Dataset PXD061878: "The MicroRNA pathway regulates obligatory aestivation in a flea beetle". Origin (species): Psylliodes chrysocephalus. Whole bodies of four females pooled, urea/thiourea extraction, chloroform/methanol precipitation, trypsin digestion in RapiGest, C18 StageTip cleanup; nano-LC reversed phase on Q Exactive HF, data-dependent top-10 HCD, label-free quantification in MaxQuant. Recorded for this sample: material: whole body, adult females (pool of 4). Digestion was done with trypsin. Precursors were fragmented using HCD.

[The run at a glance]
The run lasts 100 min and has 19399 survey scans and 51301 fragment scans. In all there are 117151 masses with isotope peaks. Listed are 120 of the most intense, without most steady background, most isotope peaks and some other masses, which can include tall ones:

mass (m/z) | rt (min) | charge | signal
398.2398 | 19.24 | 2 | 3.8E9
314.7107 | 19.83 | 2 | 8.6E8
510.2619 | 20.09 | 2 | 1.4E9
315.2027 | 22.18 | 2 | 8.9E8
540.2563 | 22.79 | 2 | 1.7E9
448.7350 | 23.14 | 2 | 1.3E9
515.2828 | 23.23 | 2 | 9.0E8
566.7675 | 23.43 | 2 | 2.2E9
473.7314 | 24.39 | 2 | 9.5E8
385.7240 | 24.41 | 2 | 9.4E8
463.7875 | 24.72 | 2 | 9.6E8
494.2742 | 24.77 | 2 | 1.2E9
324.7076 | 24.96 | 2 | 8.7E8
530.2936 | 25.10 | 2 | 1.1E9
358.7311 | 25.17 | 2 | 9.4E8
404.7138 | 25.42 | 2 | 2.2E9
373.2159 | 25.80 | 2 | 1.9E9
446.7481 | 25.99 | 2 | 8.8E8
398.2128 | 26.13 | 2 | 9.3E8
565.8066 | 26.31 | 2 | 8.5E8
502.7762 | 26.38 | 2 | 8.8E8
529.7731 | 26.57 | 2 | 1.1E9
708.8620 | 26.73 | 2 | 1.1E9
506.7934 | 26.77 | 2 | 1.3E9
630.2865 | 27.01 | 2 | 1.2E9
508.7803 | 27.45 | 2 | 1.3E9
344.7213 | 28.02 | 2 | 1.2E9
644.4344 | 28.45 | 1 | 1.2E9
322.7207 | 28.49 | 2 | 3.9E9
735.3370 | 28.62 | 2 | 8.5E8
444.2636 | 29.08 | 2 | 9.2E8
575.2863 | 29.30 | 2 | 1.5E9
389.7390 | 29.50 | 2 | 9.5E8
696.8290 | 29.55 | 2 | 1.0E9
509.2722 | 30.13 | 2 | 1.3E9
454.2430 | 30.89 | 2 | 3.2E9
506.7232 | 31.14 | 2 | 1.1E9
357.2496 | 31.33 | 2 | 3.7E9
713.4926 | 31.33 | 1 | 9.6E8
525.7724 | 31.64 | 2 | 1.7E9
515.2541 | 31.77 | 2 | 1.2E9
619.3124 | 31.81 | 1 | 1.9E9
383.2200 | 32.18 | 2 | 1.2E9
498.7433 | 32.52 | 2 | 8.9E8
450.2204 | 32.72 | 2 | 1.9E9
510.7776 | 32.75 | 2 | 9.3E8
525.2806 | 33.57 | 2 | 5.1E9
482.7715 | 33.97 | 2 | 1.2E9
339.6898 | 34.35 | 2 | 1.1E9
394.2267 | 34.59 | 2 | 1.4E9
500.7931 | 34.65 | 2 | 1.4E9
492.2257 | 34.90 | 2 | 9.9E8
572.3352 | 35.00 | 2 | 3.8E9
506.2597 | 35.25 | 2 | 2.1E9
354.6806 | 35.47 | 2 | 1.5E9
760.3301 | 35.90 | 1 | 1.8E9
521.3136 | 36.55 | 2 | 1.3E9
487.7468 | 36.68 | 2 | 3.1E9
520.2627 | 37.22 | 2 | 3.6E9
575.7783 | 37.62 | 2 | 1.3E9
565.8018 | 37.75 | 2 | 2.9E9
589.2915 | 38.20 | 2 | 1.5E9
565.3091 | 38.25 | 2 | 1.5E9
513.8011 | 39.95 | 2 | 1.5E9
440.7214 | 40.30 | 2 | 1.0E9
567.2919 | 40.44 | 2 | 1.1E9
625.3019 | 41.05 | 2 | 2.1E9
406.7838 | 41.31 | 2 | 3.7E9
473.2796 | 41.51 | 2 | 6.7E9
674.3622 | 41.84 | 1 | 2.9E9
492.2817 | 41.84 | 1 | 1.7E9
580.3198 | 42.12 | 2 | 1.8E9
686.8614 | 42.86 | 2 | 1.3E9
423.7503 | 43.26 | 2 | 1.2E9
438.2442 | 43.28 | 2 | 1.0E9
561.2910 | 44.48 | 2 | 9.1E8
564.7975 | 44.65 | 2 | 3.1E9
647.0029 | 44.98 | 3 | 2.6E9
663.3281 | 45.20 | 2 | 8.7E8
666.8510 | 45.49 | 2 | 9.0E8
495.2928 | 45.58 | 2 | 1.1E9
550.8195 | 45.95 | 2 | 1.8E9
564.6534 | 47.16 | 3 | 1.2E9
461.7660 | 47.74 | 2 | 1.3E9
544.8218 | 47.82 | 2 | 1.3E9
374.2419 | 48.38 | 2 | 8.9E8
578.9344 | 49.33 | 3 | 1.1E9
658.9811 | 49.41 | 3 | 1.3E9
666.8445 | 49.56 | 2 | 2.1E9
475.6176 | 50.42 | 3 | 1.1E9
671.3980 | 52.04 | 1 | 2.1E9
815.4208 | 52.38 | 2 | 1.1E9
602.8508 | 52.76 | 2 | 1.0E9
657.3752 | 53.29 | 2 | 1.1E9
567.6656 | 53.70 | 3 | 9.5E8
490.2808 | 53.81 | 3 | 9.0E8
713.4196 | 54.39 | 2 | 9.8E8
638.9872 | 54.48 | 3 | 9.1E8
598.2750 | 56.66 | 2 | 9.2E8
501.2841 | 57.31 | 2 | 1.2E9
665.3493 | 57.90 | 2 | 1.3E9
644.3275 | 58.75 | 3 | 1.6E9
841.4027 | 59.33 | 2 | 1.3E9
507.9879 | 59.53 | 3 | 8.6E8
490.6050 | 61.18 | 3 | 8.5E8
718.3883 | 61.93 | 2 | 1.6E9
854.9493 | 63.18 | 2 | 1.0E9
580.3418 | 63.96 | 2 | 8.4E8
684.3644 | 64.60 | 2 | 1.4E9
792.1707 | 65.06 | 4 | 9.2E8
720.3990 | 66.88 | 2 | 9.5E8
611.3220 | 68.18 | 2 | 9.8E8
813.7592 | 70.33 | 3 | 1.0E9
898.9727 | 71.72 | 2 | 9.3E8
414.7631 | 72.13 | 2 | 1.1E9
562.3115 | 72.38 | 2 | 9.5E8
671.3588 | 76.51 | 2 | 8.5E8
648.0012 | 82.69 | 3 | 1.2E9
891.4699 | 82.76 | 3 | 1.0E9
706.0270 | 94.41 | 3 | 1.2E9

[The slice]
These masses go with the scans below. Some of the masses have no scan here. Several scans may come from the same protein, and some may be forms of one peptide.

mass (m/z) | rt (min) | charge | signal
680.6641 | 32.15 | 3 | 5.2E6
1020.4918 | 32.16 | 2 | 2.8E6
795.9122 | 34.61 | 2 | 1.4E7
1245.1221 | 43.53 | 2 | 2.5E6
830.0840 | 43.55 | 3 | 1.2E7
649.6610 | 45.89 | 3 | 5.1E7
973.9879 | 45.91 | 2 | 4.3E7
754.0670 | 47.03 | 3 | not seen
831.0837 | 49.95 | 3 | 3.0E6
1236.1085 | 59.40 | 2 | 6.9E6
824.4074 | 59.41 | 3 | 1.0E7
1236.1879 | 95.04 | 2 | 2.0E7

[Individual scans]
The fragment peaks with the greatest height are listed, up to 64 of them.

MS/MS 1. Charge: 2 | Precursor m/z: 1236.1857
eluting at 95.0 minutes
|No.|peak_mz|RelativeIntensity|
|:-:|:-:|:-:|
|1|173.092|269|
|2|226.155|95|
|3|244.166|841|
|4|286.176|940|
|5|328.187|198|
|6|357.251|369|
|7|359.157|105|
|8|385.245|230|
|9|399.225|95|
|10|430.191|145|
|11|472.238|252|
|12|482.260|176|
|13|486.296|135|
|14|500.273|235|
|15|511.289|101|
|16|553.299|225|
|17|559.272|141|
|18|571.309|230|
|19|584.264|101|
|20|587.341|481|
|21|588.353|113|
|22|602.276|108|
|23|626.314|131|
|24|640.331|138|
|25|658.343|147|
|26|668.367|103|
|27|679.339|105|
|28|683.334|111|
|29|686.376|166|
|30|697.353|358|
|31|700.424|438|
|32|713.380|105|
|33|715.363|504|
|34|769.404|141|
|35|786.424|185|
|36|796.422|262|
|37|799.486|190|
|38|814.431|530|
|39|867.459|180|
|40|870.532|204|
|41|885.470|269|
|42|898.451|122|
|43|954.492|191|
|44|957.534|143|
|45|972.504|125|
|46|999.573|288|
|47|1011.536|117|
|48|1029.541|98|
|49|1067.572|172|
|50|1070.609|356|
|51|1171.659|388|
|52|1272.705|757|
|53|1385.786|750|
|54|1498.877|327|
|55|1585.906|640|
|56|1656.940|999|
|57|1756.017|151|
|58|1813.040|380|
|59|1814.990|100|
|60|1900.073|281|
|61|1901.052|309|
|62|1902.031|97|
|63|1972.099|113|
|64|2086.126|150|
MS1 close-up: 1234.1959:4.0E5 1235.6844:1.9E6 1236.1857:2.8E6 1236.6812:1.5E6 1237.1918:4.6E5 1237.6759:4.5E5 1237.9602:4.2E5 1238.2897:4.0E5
Peak annotations: 244.166: y2; 357.251: y3; 486.296: y4; 587.341: y5; 700.424: y6; 799.486: y7; 870.532: y8; 999.573: y9; 1070.609: y10; 1171.659: y11; 1272.705: y12; 1385.786: y13; 1498.877: y14; 1585.906: y15; 1656.940: y16; 1756.017: y17; 1813.040: y18; 1900.073: y19; 2086.126: y21; 173.092: b2; 286.176: b3; 385.245: b4; 500.273: b5; 571.309: b6; 658.343: b7; 715.363: b8; 814.431: b9; 885.470: b10; 972.504: b11; 226.155: y2-H2O; 482.260: b5-H2O; 553.299: b6-H2O; 640.331: b7-H2O; 697.353: b8-H2O; 796.422: b9-H2O; 867.459: b10-H2O; 954.492: b11-H2O; 1067.572: b12-H2O; 328.187: internal LVD; 399.225: internal ALVD
Best hit: TALVDASGVASLLTTAEAVITEIPK via the M+1 peak
Confidence in the match: confident
From: Heat shock protein 60 (PSYICH_LOCUS5793, A0A9P0CME0)

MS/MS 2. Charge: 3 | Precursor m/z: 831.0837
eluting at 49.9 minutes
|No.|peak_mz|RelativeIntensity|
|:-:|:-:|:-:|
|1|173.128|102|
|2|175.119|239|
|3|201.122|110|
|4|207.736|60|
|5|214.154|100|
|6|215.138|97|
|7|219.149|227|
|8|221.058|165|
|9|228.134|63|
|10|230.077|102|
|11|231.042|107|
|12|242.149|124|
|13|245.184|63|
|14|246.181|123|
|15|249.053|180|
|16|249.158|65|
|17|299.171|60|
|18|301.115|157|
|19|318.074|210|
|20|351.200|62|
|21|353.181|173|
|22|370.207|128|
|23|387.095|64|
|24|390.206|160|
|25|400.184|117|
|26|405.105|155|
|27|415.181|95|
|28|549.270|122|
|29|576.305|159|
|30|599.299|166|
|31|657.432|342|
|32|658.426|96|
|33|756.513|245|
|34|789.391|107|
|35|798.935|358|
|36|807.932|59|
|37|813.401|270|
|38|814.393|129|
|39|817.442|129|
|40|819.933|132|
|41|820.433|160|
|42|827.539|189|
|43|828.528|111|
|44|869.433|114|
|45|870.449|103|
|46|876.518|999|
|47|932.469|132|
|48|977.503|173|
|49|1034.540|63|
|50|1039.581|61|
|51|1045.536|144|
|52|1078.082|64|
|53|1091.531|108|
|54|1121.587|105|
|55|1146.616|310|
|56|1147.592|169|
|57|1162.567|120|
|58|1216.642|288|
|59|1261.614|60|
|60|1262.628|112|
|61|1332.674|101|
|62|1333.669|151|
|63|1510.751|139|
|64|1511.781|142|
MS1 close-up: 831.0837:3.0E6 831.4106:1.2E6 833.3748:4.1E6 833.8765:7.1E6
Peak annotations: 246.181: y2; 657.432: y6; 756.513: y7; 827.539: y8; 1511.781: y14; 820.433: y15++; 1034.540: y19++; 1078.082: y20++; 1121.587: y21++
Best hit: C[Carbamidomethyl]SSSLDSIKPDNN[Deamidated]DQAVGIQIVK via the M+2 peak
Confidence in the match: doubtful
Other candidates: C[Carbamidomethyl]SSSLDSIKPDN[Deamidated]NDQAVGIQIVK via the M+2 peak, doubtful; C[Carbamidomethyl]SSSLDSIKPDNNDQ[Deamidated]AVGIQIVK via the M+2 peak, doubtful
From: Heat shock protein 60 (PSYICH_LOCUS5793, A0A9P0CME0), if the peptide is right

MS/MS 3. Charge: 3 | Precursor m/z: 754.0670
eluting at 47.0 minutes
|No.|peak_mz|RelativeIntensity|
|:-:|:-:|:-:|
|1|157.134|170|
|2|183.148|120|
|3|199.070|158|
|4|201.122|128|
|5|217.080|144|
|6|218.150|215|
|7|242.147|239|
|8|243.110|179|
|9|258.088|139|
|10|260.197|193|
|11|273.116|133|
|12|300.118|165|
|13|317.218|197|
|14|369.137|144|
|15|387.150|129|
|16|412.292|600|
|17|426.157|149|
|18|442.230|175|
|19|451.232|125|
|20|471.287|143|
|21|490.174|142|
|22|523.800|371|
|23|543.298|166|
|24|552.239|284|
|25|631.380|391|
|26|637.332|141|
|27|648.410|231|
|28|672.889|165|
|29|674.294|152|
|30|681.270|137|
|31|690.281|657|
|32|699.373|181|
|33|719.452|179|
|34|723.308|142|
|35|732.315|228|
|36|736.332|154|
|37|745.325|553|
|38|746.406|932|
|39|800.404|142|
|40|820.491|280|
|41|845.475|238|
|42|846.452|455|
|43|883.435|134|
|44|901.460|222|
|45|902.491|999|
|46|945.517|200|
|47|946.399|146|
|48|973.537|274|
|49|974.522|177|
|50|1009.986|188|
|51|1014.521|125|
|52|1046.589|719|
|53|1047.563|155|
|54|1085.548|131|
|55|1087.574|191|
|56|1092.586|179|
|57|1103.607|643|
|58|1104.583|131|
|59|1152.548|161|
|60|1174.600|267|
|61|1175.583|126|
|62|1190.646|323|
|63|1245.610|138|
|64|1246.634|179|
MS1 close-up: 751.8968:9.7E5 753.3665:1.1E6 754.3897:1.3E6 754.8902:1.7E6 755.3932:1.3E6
Peak annotations: 218.150: y2; 317.218: y3; 631.380: y7; 746.406: y8; 845.475: y9; 902.491: y10; 973.537: y11; 1087.574: y12; 1174.600: y13; 412.292: b4; 800.404: b7; 901.460: b8; 451.232: b8++; 543.298: b10++; 201.122: y2-NH3; 442.230: b8-H2O++; 157.134: a2; 243.110: internal NAG
Best hit: ALKVPC[Carbamidomethyl]MTIASNAGVDGASVVAK via the M+1 peak
Confidence in the match: confident
From: Heat shock protein 60 (PSYICH_LOCUS5793, A0A9P0CME0)

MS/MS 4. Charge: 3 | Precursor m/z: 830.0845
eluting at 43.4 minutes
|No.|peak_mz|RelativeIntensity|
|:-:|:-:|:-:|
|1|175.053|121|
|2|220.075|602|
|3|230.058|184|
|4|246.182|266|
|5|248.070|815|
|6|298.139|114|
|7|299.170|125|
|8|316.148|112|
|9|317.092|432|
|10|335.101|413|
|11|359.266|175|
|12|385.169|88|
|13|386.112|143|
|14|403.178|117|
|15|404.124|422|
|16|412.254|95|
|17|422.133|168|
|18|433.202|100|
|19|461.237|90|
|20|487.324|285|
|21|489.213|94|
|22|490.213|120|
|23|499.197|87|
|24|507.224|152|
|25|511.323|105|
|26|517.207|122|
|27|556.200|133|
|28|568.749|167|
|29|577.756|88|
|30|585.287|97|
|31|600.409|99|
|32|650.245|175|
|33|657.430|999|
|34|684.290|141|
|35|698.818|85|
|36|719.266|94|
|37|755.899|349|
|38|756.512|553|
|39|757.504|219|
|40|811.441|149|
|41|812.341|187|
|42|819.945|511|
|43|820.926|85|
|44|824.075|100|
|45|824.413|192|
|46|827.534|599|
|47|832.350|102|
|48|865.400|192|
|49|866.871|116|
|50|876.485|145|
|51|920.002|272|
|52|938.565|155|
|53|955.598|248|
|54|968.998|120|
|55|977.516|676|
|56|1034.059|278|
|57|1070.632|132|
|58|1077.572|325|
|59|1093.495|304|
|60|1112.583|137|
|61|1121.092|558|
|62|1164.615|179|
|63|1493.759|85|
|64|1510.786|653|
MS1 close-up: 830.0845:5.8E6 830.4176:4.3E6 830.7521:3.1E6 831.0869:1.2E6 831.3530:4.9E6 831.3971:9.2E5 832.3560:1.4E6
Peak annotations: 246.182: y2; 359.266: y3; 487.324: y4; 600.409: y5; 657.430: y6; 827.534: y8; 955.598: y9; 1070.632: y10; 1510.786: y14; 755.899: y14++; 819.945: y15++; 876.485: y16++; 920.002: y17++; 977.516: y18++; 1034.059: y19++; 1077.572: y20++; 1121.092: y21++; 1164.615: y22++; 248.070: b2; 335.101: b3; 422.133: b4; 650.245: b6; 866.871: b16++; 938.565: y9-NH3; 1493.759: y14-NH3; 811.441: y15-NH3++; 968.998: y18-NH3++; 1112.583: y21-NH3++; 230.058: b2-H2O; 317.092: b3-H2O; 404.124: b4-H2O; 517.207: b5-H2O; 719.266: b7-H2O; 832.350: b8-H2O; 220.075: a2; 824.075: precursor-H2O+++; 824.413: precursor-NH3+++; 298.139: internal SLD-H2O; 299.170: internal QAV; 316.148: internal SLD; 412.254: internal GIQI; 556.200: internal PDNND
Best hit: C[Carbamidomethyl]SSSLDSIKPDNNDQAVGIQIVK
Confidence in the match: confident
From: Heat shock protein 60 (PSYICH_LOCUS5793, A0A9P0CME0)

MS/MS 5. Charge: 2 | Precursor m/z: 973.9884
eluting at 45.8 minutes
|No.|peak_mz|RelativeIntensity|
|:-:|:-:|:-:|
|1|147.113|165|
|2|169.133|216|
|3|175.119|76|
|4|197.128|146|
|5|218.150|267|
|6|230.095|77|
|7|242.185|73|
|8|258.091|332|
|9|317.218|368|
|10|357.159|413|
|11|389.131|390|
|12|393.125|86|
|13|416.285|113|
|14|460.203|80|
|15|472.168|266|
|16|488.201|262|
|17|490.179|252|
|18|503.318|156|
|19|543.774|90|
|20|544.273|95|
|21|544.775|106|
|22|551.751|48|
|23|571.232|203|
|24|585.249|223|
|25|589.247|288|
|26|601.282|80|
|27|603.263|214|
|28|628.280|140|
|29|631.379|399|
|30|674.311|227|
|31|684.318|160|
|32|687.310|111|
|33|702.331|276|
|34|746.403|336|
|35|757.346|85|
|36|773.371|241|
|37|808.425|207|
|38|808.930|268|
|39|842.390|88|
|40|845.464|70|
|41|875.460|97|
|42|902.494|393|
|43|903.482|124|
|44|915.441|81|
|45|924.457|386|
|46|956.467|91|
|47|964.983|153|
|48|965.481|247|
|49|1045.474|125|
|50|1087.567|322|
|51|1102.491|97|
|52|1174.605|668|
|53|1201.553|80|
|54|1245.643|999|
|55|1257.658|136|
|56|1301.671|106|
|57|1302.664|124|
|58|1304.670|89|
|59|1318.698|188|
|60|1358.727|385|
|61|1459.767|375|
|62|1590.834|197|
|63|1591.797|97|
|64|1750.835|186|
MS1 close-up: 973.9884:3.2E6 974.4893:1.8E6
Peak annotations: 147.113: y1; 218.150: y2; 317.218: y3; 416.285: y4; 503.318: y5; 631.379: y7; 746.403: y8; 845.464: y9; 902.494: y10; 1087.567: y12; 1174.605: y13; 1245.643: y14; 1358.727: y15; 1459.767: y16; 1590.834: y17; 1750.835: y18; 924.457: y19++; 197.128: b2; 357.159: b3; 488.201: b4; 589.247: b5; 702.331: b6; 773.371: b7; 1045.474: b10; 1102.491: b11; 1201.553: b12; 915.441: y19-H2O++; 571.232: b5-H2O; 684.318: b6-H2O; 842.390: b8-H2O; 169.133: a2; 460.203: a4; 964.983: precursor-H2O++; 965.481: precursor-NH3++; 230.095: internal PC[Carbamidomethyl]-CO; 258.091: internal PC[Carbamidomethyl]; 389.131: internal PC[Carbamidomethyl]M; 393.125: internal C[Carbamidomethyl]MT; 490.179: internal PC[Carbamidomethyl]MT; 603.263: internal PC[Carbamidomethyl]MTI
Best hit: VPC[Carbamidomethyl]MTIASNAGVDGASVVAK
Confidence in the match: confident
From: Heat shock protein 60 (PSYICH_LOCUS5793, A0A9P0CME0)

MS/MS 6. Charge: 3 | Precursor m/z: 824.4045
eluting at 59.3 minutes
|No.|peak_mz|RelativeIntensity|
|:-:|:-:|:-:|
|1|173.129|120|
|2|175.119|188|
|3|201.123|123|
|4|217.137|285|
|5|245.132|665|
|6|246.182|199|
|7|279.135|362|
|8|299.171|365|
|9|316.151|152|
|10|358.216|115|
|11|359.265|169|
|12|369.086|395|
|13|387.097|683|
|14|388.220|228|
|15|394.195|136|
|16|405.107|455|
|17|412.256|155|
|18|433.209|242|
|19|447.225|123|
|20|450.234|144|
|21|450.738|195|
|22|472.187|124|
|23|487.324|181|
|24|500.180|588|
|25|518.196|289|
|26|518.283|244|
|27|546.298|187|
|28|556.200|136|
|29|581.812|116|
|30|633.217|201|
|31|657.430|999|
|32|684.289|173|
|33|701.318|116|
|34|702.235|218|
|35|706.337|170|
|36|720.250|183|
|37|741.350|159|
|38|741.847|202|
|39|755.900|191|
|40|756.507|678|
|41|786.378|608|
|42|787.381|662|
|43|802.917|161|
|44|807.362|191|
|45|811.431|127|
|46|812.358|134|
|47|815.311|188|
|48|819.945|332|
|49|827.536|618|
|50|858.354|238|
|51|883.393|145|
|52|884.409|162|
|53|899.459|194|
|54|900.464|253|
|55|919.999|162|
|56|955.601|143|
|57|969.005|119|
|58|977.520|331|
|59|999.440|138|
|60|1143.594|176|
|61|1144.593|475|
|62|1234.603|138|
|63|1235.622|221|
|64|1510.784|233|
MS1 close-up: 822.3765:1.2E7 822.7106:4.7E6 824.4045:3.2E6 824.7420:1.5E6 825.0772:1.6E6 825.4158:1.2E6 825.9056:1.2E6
Compared with scan 4, this peptide measures about 17.04 Da lighter. Shared peaks include that scan's y6, y8, y9, y14, y14++, y15++, y17++ and y18++. Moved by the same mass, divided by the ion's charge: that scan's b6 to 633.217, b16++ to 858.354.
Peak annotations: 246.182: y2; 359.265: y3; 487.324: y4; 657.430: y6; 756.507: y7; 827.536: y8; 955.601: y9; 1510.784: y14; 755.900: y14++; 819.945: y15++; 919.999: y17++; 977.520: y18++; 405.107: b4; 518.196: b5; 633.217: b6; 720.250: b7; 858.354: b16++; 811.431: y15-NH3++; 969.005: y18-NH3++; 387.097: b4-H2O; 500.180: b5-H2O; 702.235: b7-H2O; 173.129: internal SL-CO; 201.123: internal SL; 299.171: internal QAV; 316.151: internal SLD; 412.256: internal GIQI; 556.200: internal PDNND
Best hit: C[Pyro-carbamidomethyl]SSSLDSIKPDNNDQAVGIQIVK
Confidence in the match: leaning
From: Heat shock protein 60 (PSYICH_LOCUS5793, A0A9P0CME0), if the peptide is right

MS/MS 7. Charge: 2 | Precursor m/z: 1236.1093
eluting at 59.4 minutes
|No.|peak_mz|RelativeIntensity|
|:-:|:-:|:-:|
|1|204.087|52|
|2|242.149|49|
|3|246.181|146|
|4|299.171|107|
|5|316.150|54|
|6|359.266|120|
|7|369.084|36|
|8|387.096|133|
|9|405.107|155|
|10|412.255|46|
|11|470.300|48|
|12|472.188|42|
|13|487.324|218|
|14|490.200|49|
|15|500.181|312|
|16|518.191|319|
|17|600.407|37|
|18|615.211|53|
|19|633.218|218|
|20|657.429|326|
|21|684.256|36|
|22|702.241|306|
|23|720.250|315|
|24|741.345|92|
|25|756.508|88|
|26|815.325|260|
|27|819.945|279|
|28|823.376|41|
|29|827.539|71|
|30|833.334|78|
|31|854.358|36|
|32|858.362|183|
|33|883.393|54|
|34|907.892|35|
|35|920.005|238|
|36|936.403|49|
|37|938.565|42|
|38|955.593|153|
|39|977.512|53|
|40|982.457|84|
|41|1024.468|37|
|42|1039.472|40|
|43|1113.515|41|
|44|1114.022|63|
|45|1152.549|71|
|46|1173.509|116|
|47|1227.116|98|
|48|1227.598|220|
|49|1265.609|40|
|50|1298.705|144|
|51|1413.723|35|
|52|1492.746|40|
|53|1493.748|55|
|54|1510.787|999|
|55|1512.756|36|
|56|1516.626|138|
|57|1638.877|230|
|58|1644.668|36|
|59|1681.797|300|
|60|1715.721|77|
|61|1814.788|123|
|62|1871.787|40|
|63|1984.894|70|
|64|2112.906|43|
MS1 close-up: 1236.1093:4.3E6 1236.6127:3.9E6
Compared with scan 4, the neutral mass is about 17.03 Da lighter. The peaks in common include that scan's y5, y6, y8, y9, y14, y15++, y17++ and y18++. Shifted by that mass, divided by the ion's charge: scan 4's b4 to 405.107, b6 to 633.218, b16++ to 858.362.
Peak annotations: 246.181: y2; 359.266: y3; 487.324: y4; 600.407: y5; 657.429: y6; 827.539: y8; 955.593: y9; 1298.705: y12; 1413.723: y13; 1510.787: y14; 1638.877: y15; 819.945: y15++; 920.005: y17++; 977.512: y18++; 405.107: b4; 518.191: b5; 633.218: b6; 720.250: b7; 833.334: b8; 1173.509: b11; 1516.626: b14; 1644.668: b15; 1715.721: b16; 858.362: b16++; 1814.788: b17; 907.892: b17++; 936.403: b18++; 1984.894: b19; 1113.515: b21++; 470.300: y4-NH3; 938.565: y9-NH3; 1493.748: y14-NH3; 387.096: b4-H2O; 500.181: b5-H2O; 615.211: b6-H2O; 702.241: b7-H2O; 815.325: b8-H2O; 490.200: a5; 1227.598: precursor-NH3++; 242.149: internal IQ; 299.171: internal QAV; 316.150: internal SLD; 412.255: internal GIQI; 684.256: internal PDNNDQ; 1114.022: b21++ isotope
Best hit: C[Pyro-carbamidomethyl]SSSLDSIKPDNNDQAVGIQIVK
Confidence in the match: leaning
From: Heat shock protein 60 (PSYICH_LOCUS5793, A0A9P0CME0), if the peptide is right

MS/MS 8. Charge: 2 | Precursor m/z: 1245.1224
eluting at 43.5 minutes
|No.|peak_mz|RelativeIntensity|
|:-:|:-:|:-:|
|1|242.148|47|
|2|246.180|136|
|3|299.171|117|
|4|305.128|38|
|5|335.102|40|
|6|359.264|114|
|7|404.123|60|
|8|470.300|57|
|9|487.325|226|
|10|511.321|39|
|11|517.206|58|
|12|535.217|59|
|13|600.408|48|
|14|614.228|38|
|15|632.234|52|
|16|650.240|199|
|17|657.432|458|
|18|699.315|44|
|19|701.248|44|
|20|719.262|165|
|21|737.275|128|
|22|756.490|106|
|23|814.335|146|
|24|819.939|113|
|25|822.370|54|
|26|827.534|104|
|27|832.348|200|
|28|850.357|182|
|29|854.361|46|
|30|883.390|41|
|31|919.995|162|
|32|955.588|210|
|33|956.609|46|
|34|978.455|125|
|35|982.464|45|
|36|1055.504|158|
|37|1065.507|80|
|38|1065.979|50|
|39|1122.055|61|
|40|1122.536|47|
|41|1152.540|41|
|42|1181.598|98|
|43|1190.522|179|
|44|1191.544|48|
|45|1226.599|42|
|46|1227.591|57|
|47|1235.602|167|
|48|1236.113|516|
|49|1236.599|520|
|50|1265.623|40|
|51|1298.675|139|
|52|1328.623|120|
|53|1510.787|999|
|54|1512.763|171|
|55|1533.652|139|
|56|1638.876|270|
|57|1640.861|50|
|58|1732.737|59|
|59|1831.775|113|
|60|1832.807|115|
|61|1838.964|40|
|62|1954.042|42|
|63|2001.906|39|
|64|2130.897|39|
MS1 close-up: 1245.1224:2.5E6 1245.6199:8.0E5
Peak annotations: 246.180: y2; 359.264: y3; 487.325: y4; 600.408: y5; 657.432: y6; 756.490: y7; 827.534: y8; 955.588: y9; 1510.787: y14; 1638.876: y15; 819.939: y15++; 1838.964: y17; 919.995: y17++; 1954.042: y18; 335.102: b3; 535.217: b5; 650.240: b6; 737.275: b7; 850.357: b8; 978.455: b9; 1190.522: b11; 1533.652: b14; 1732.737: b16; 2001.906: b19; 1065.507: b20++; 470.300: y4-NH3; 404.123: b4-H2O; 517.206: b5-H2O; 632.234: b6-H2O; 719.262: b7-H2O; 832.348: b8-H2O; 1235.602: precursor-H2O++; 1236.113: precursor-NH3++; 242.148: internal IQ; 299.171: internal QAV
Best hit: C[Carbamidomethyl]SSSLDSIKPDNNDQAVGIQIVK via the M+1 peak
Confidence in the match: confident
From: Heat shock protein 60 (PSYICH_LOCUS5793, A0A9P0CME0)

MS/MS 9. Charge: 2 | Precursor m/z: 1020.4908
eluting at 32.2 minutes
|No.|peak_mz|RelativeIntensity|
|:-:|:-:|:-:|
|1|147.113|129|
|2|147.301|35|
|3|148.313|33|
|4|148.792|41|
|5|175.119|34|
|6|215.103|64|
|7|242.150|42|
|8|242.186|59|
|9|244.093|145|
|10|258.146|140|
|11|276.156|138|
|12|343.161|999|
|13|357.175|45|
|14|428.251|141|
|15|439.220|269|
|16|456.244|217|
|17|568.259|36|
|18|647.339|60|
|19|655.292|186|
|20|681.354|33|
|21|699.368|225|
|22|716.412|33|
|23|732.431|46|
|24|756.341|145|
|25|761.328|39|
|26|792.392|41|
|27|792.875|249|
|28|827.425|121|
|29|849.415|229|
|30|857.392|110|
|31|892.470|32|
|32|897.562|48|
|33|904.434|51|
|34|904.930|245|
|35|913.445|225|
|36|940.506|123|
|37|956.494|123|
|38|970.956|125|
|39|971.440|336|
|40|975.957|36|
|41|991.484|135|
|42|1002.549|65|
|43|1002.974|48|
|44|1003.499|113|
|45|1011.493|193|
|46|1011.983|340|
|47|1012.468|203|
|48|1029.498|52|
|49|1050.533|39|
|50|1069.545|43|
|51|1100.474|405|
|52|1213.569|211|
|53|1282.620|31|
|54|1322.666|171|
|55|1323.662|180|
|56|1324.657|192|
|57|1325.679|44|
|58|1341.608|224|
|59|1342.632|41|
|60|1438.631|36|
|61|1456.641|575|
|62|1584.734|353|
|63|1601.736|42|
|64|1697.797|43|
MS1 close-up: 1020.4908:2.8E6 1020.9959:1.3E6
Peak annotations: 147.113: y1; 276.156: y2; 439.220: y3; 568.259: y4; 655.292: y5; 756.341: y6; 857.392: y7; 971.440: y8; 1100.474: y9; 1213.569: y10; 1341.608: y11; 1456.641: y12; 1584.734: y13; 792.875: y13++; 849.415: y14++; 913.445: y15++; 970.956: y16++; 215.103: b2; 343.161: b3; 456.244: b4; 699.368: b6; 827.425: b7; 940.506: b8; 1069.545: b9; 258.146: y2-H2O; 1438.631: y12-H2O; 904.434: y15-H2O++; 904.930: y15-NH3++; 681.354: b6-H2O; 792.392: b14-H2O++; 428.251: a4; 1011.493: precursor-H2O++; 1011.983: precursor-NH3++; 242.150: internal QI; 242.186: internal IK; 244.093: internal DQ; 357.175: internal DQI
Best hit: VDQIKDQIENTTSEYEK
Confidence in the match: confident
From: Heat shock protein 60 (PSYICH_LOCUS5793, A0A9P0CME0)

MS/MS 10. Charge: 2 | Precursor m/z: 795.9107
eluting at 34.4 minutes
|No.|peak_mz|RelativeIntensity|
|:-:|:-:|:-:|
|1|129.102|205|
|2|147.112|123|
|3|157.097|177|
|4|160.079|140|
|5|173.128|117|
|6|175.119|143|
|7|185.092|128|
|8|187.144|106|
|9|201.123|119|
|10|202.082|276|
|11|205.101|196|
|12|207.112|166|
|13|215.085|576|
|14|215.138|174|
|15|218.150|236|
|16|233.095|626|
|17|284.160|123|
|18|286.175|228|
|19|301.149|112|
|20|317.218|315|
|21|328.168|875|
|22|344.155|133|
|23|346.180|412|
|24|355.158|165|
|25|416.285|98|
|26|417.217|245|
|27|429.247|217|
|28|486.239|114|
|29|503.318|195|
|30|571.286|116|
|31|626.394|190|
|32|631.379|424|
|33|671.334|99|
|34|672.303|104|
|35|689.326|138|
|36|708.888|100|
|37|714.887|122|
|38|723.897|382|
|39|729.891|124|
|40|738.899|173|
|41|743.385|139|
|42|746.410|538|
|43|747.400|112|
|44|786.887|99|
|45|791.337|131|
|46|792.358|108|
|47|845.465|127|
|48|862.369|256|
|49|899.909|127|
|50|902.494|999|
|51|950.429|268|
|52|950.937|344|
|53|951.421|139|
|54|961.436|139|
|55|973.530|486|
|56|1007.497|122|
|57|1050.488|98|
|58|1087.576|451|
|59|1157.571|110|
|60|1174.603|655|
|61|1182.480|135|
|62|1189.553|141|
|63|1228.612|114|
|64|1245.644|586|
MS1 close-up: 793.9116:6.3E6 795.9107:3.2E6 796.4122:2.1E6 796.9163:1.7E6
Relative to scan 5, this peptide measures about 356.16 Da lighter. Recurring here: scan 5's y5, y7, y8, y9, y10, y12, y13 and y14. Moved by the same mass: scan 5's b5 to 233.095 (b2 here), b6 to 346.180 (b3 here), b7 to 417.217 (b4 here), b10 to 689.326 (b7 here).
Peak annotations: 147.112: y1; 218.150: y2; 317.218: y3; 416.285: y4; 503.318: y5; 631.379: y7; 746.410: y8; 845.465: y9; 902.494: y10; 973.530: y11; 1087.576: y12; 1174.603: y13; 1245.644: y14; 233.095: b2; 346.180: b3; 417.217: b4; 689.326: b7; 129.102: y1-H2O; 201.123: y2-NH3; 1157.571: y13-NH3; 1228.612: y14-NH3; 215.085: b2-H2O; 328.168: b3-H2O; 486.239: b5-H2O; 672.303: b7-NH3; 205.101: a2; 157.097: internal GV; 187.144: internal TI-CO; 202.082: internal SN; 215.138: internal TI; 286.175: internal TIA; 344.155: internal ASNA
Best hit: MTIASNAGVDGASVVAK
Confidence in the match: confident
From: Heat shock protein 60 (PSYICH_LOCUS5793, A0A9P0CME0)

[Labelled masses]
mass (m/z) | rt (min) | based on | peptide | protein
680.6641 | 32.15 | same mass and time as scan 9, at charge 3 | VDQIKDQIENTTSEYEK | Heat shock protein 60 (A0A9P0CME0)
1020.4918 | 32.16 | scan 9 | VDQIKDQIENTTSEYEK | Heat shock protein 60 (A0A9P0CME0)
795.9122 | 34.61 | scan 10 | MTIASNAGVDGASVVAK | Heat shock protein 60 (A0A9P0CME0)
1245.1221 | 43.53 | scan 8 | C[Carbamidomethyl]SSSLDSIKPDNNDQAVGIQIVK via the M+1 peak | Heat shock protein 60 (A0A9P0CME0)
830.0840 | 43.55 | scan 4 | C[Carbamidomethyl]SSSLDSIKPDNNDQAVGIQIVK | Heat shock protein 60 (A0A9P0CME0)
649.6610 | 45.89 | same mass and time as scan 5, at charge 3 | VPC[Carbamidomethyl]MTIASNAGVDGASVVAK | Heat shock protein 60 (A0A9P0CME0)
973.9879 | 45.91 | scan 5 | VPC[Carbamidomethyl]MTIASNAGVDGASVVAK | Heat shock protein 60 (A0A9P0CME0)
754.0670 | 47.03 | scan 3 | ALKVPC[Carbamidomethyl]MTIASNAGVDGASVVAK via the M+1 peak | Heat shock protein 60 (A0A9P0CME0)
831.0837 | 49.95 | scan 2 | C[Carbamidomethyl]SSSLDSIKPDNN[Deamidated]DQAVGIQIVK via the M+2 peak (only a guess) | Heat shock protein 60 (A0A9P0CME0), if the peptide is right
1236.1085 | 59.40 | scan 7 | C[Pyro-carbamidomethyl]SSSLDSIKPDNNDQAVGIQIVK (uncertain) | Heat shock protein 60 (A0A9P0CME0), if the peptide is right
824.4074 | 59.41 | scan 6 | C[Pyro-carbamidomethyl]SSSLDSIKPDNNDQAVGIQIVK (uncertain) | Heat shock protein 60 (A0A9P0CME0), if the peptide is right
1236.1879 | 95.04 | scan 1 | TALVDASGVASLLTTAEAVITEIPK via the M+1 peak | Heat shock protein 60 (A0A9P0CME0)

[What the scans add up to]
- Scans 1, 3, 4, 5, 8, 9 and 10: 6 peptides of Heat shock protein 60 (PSYICH_LOCUS5793, A0A9P0CME0). These scans cover residues 371-387, 447-469, 471-493 and 527-551 of its 573 residues. Scans 2, 6 and 7 may belong here too.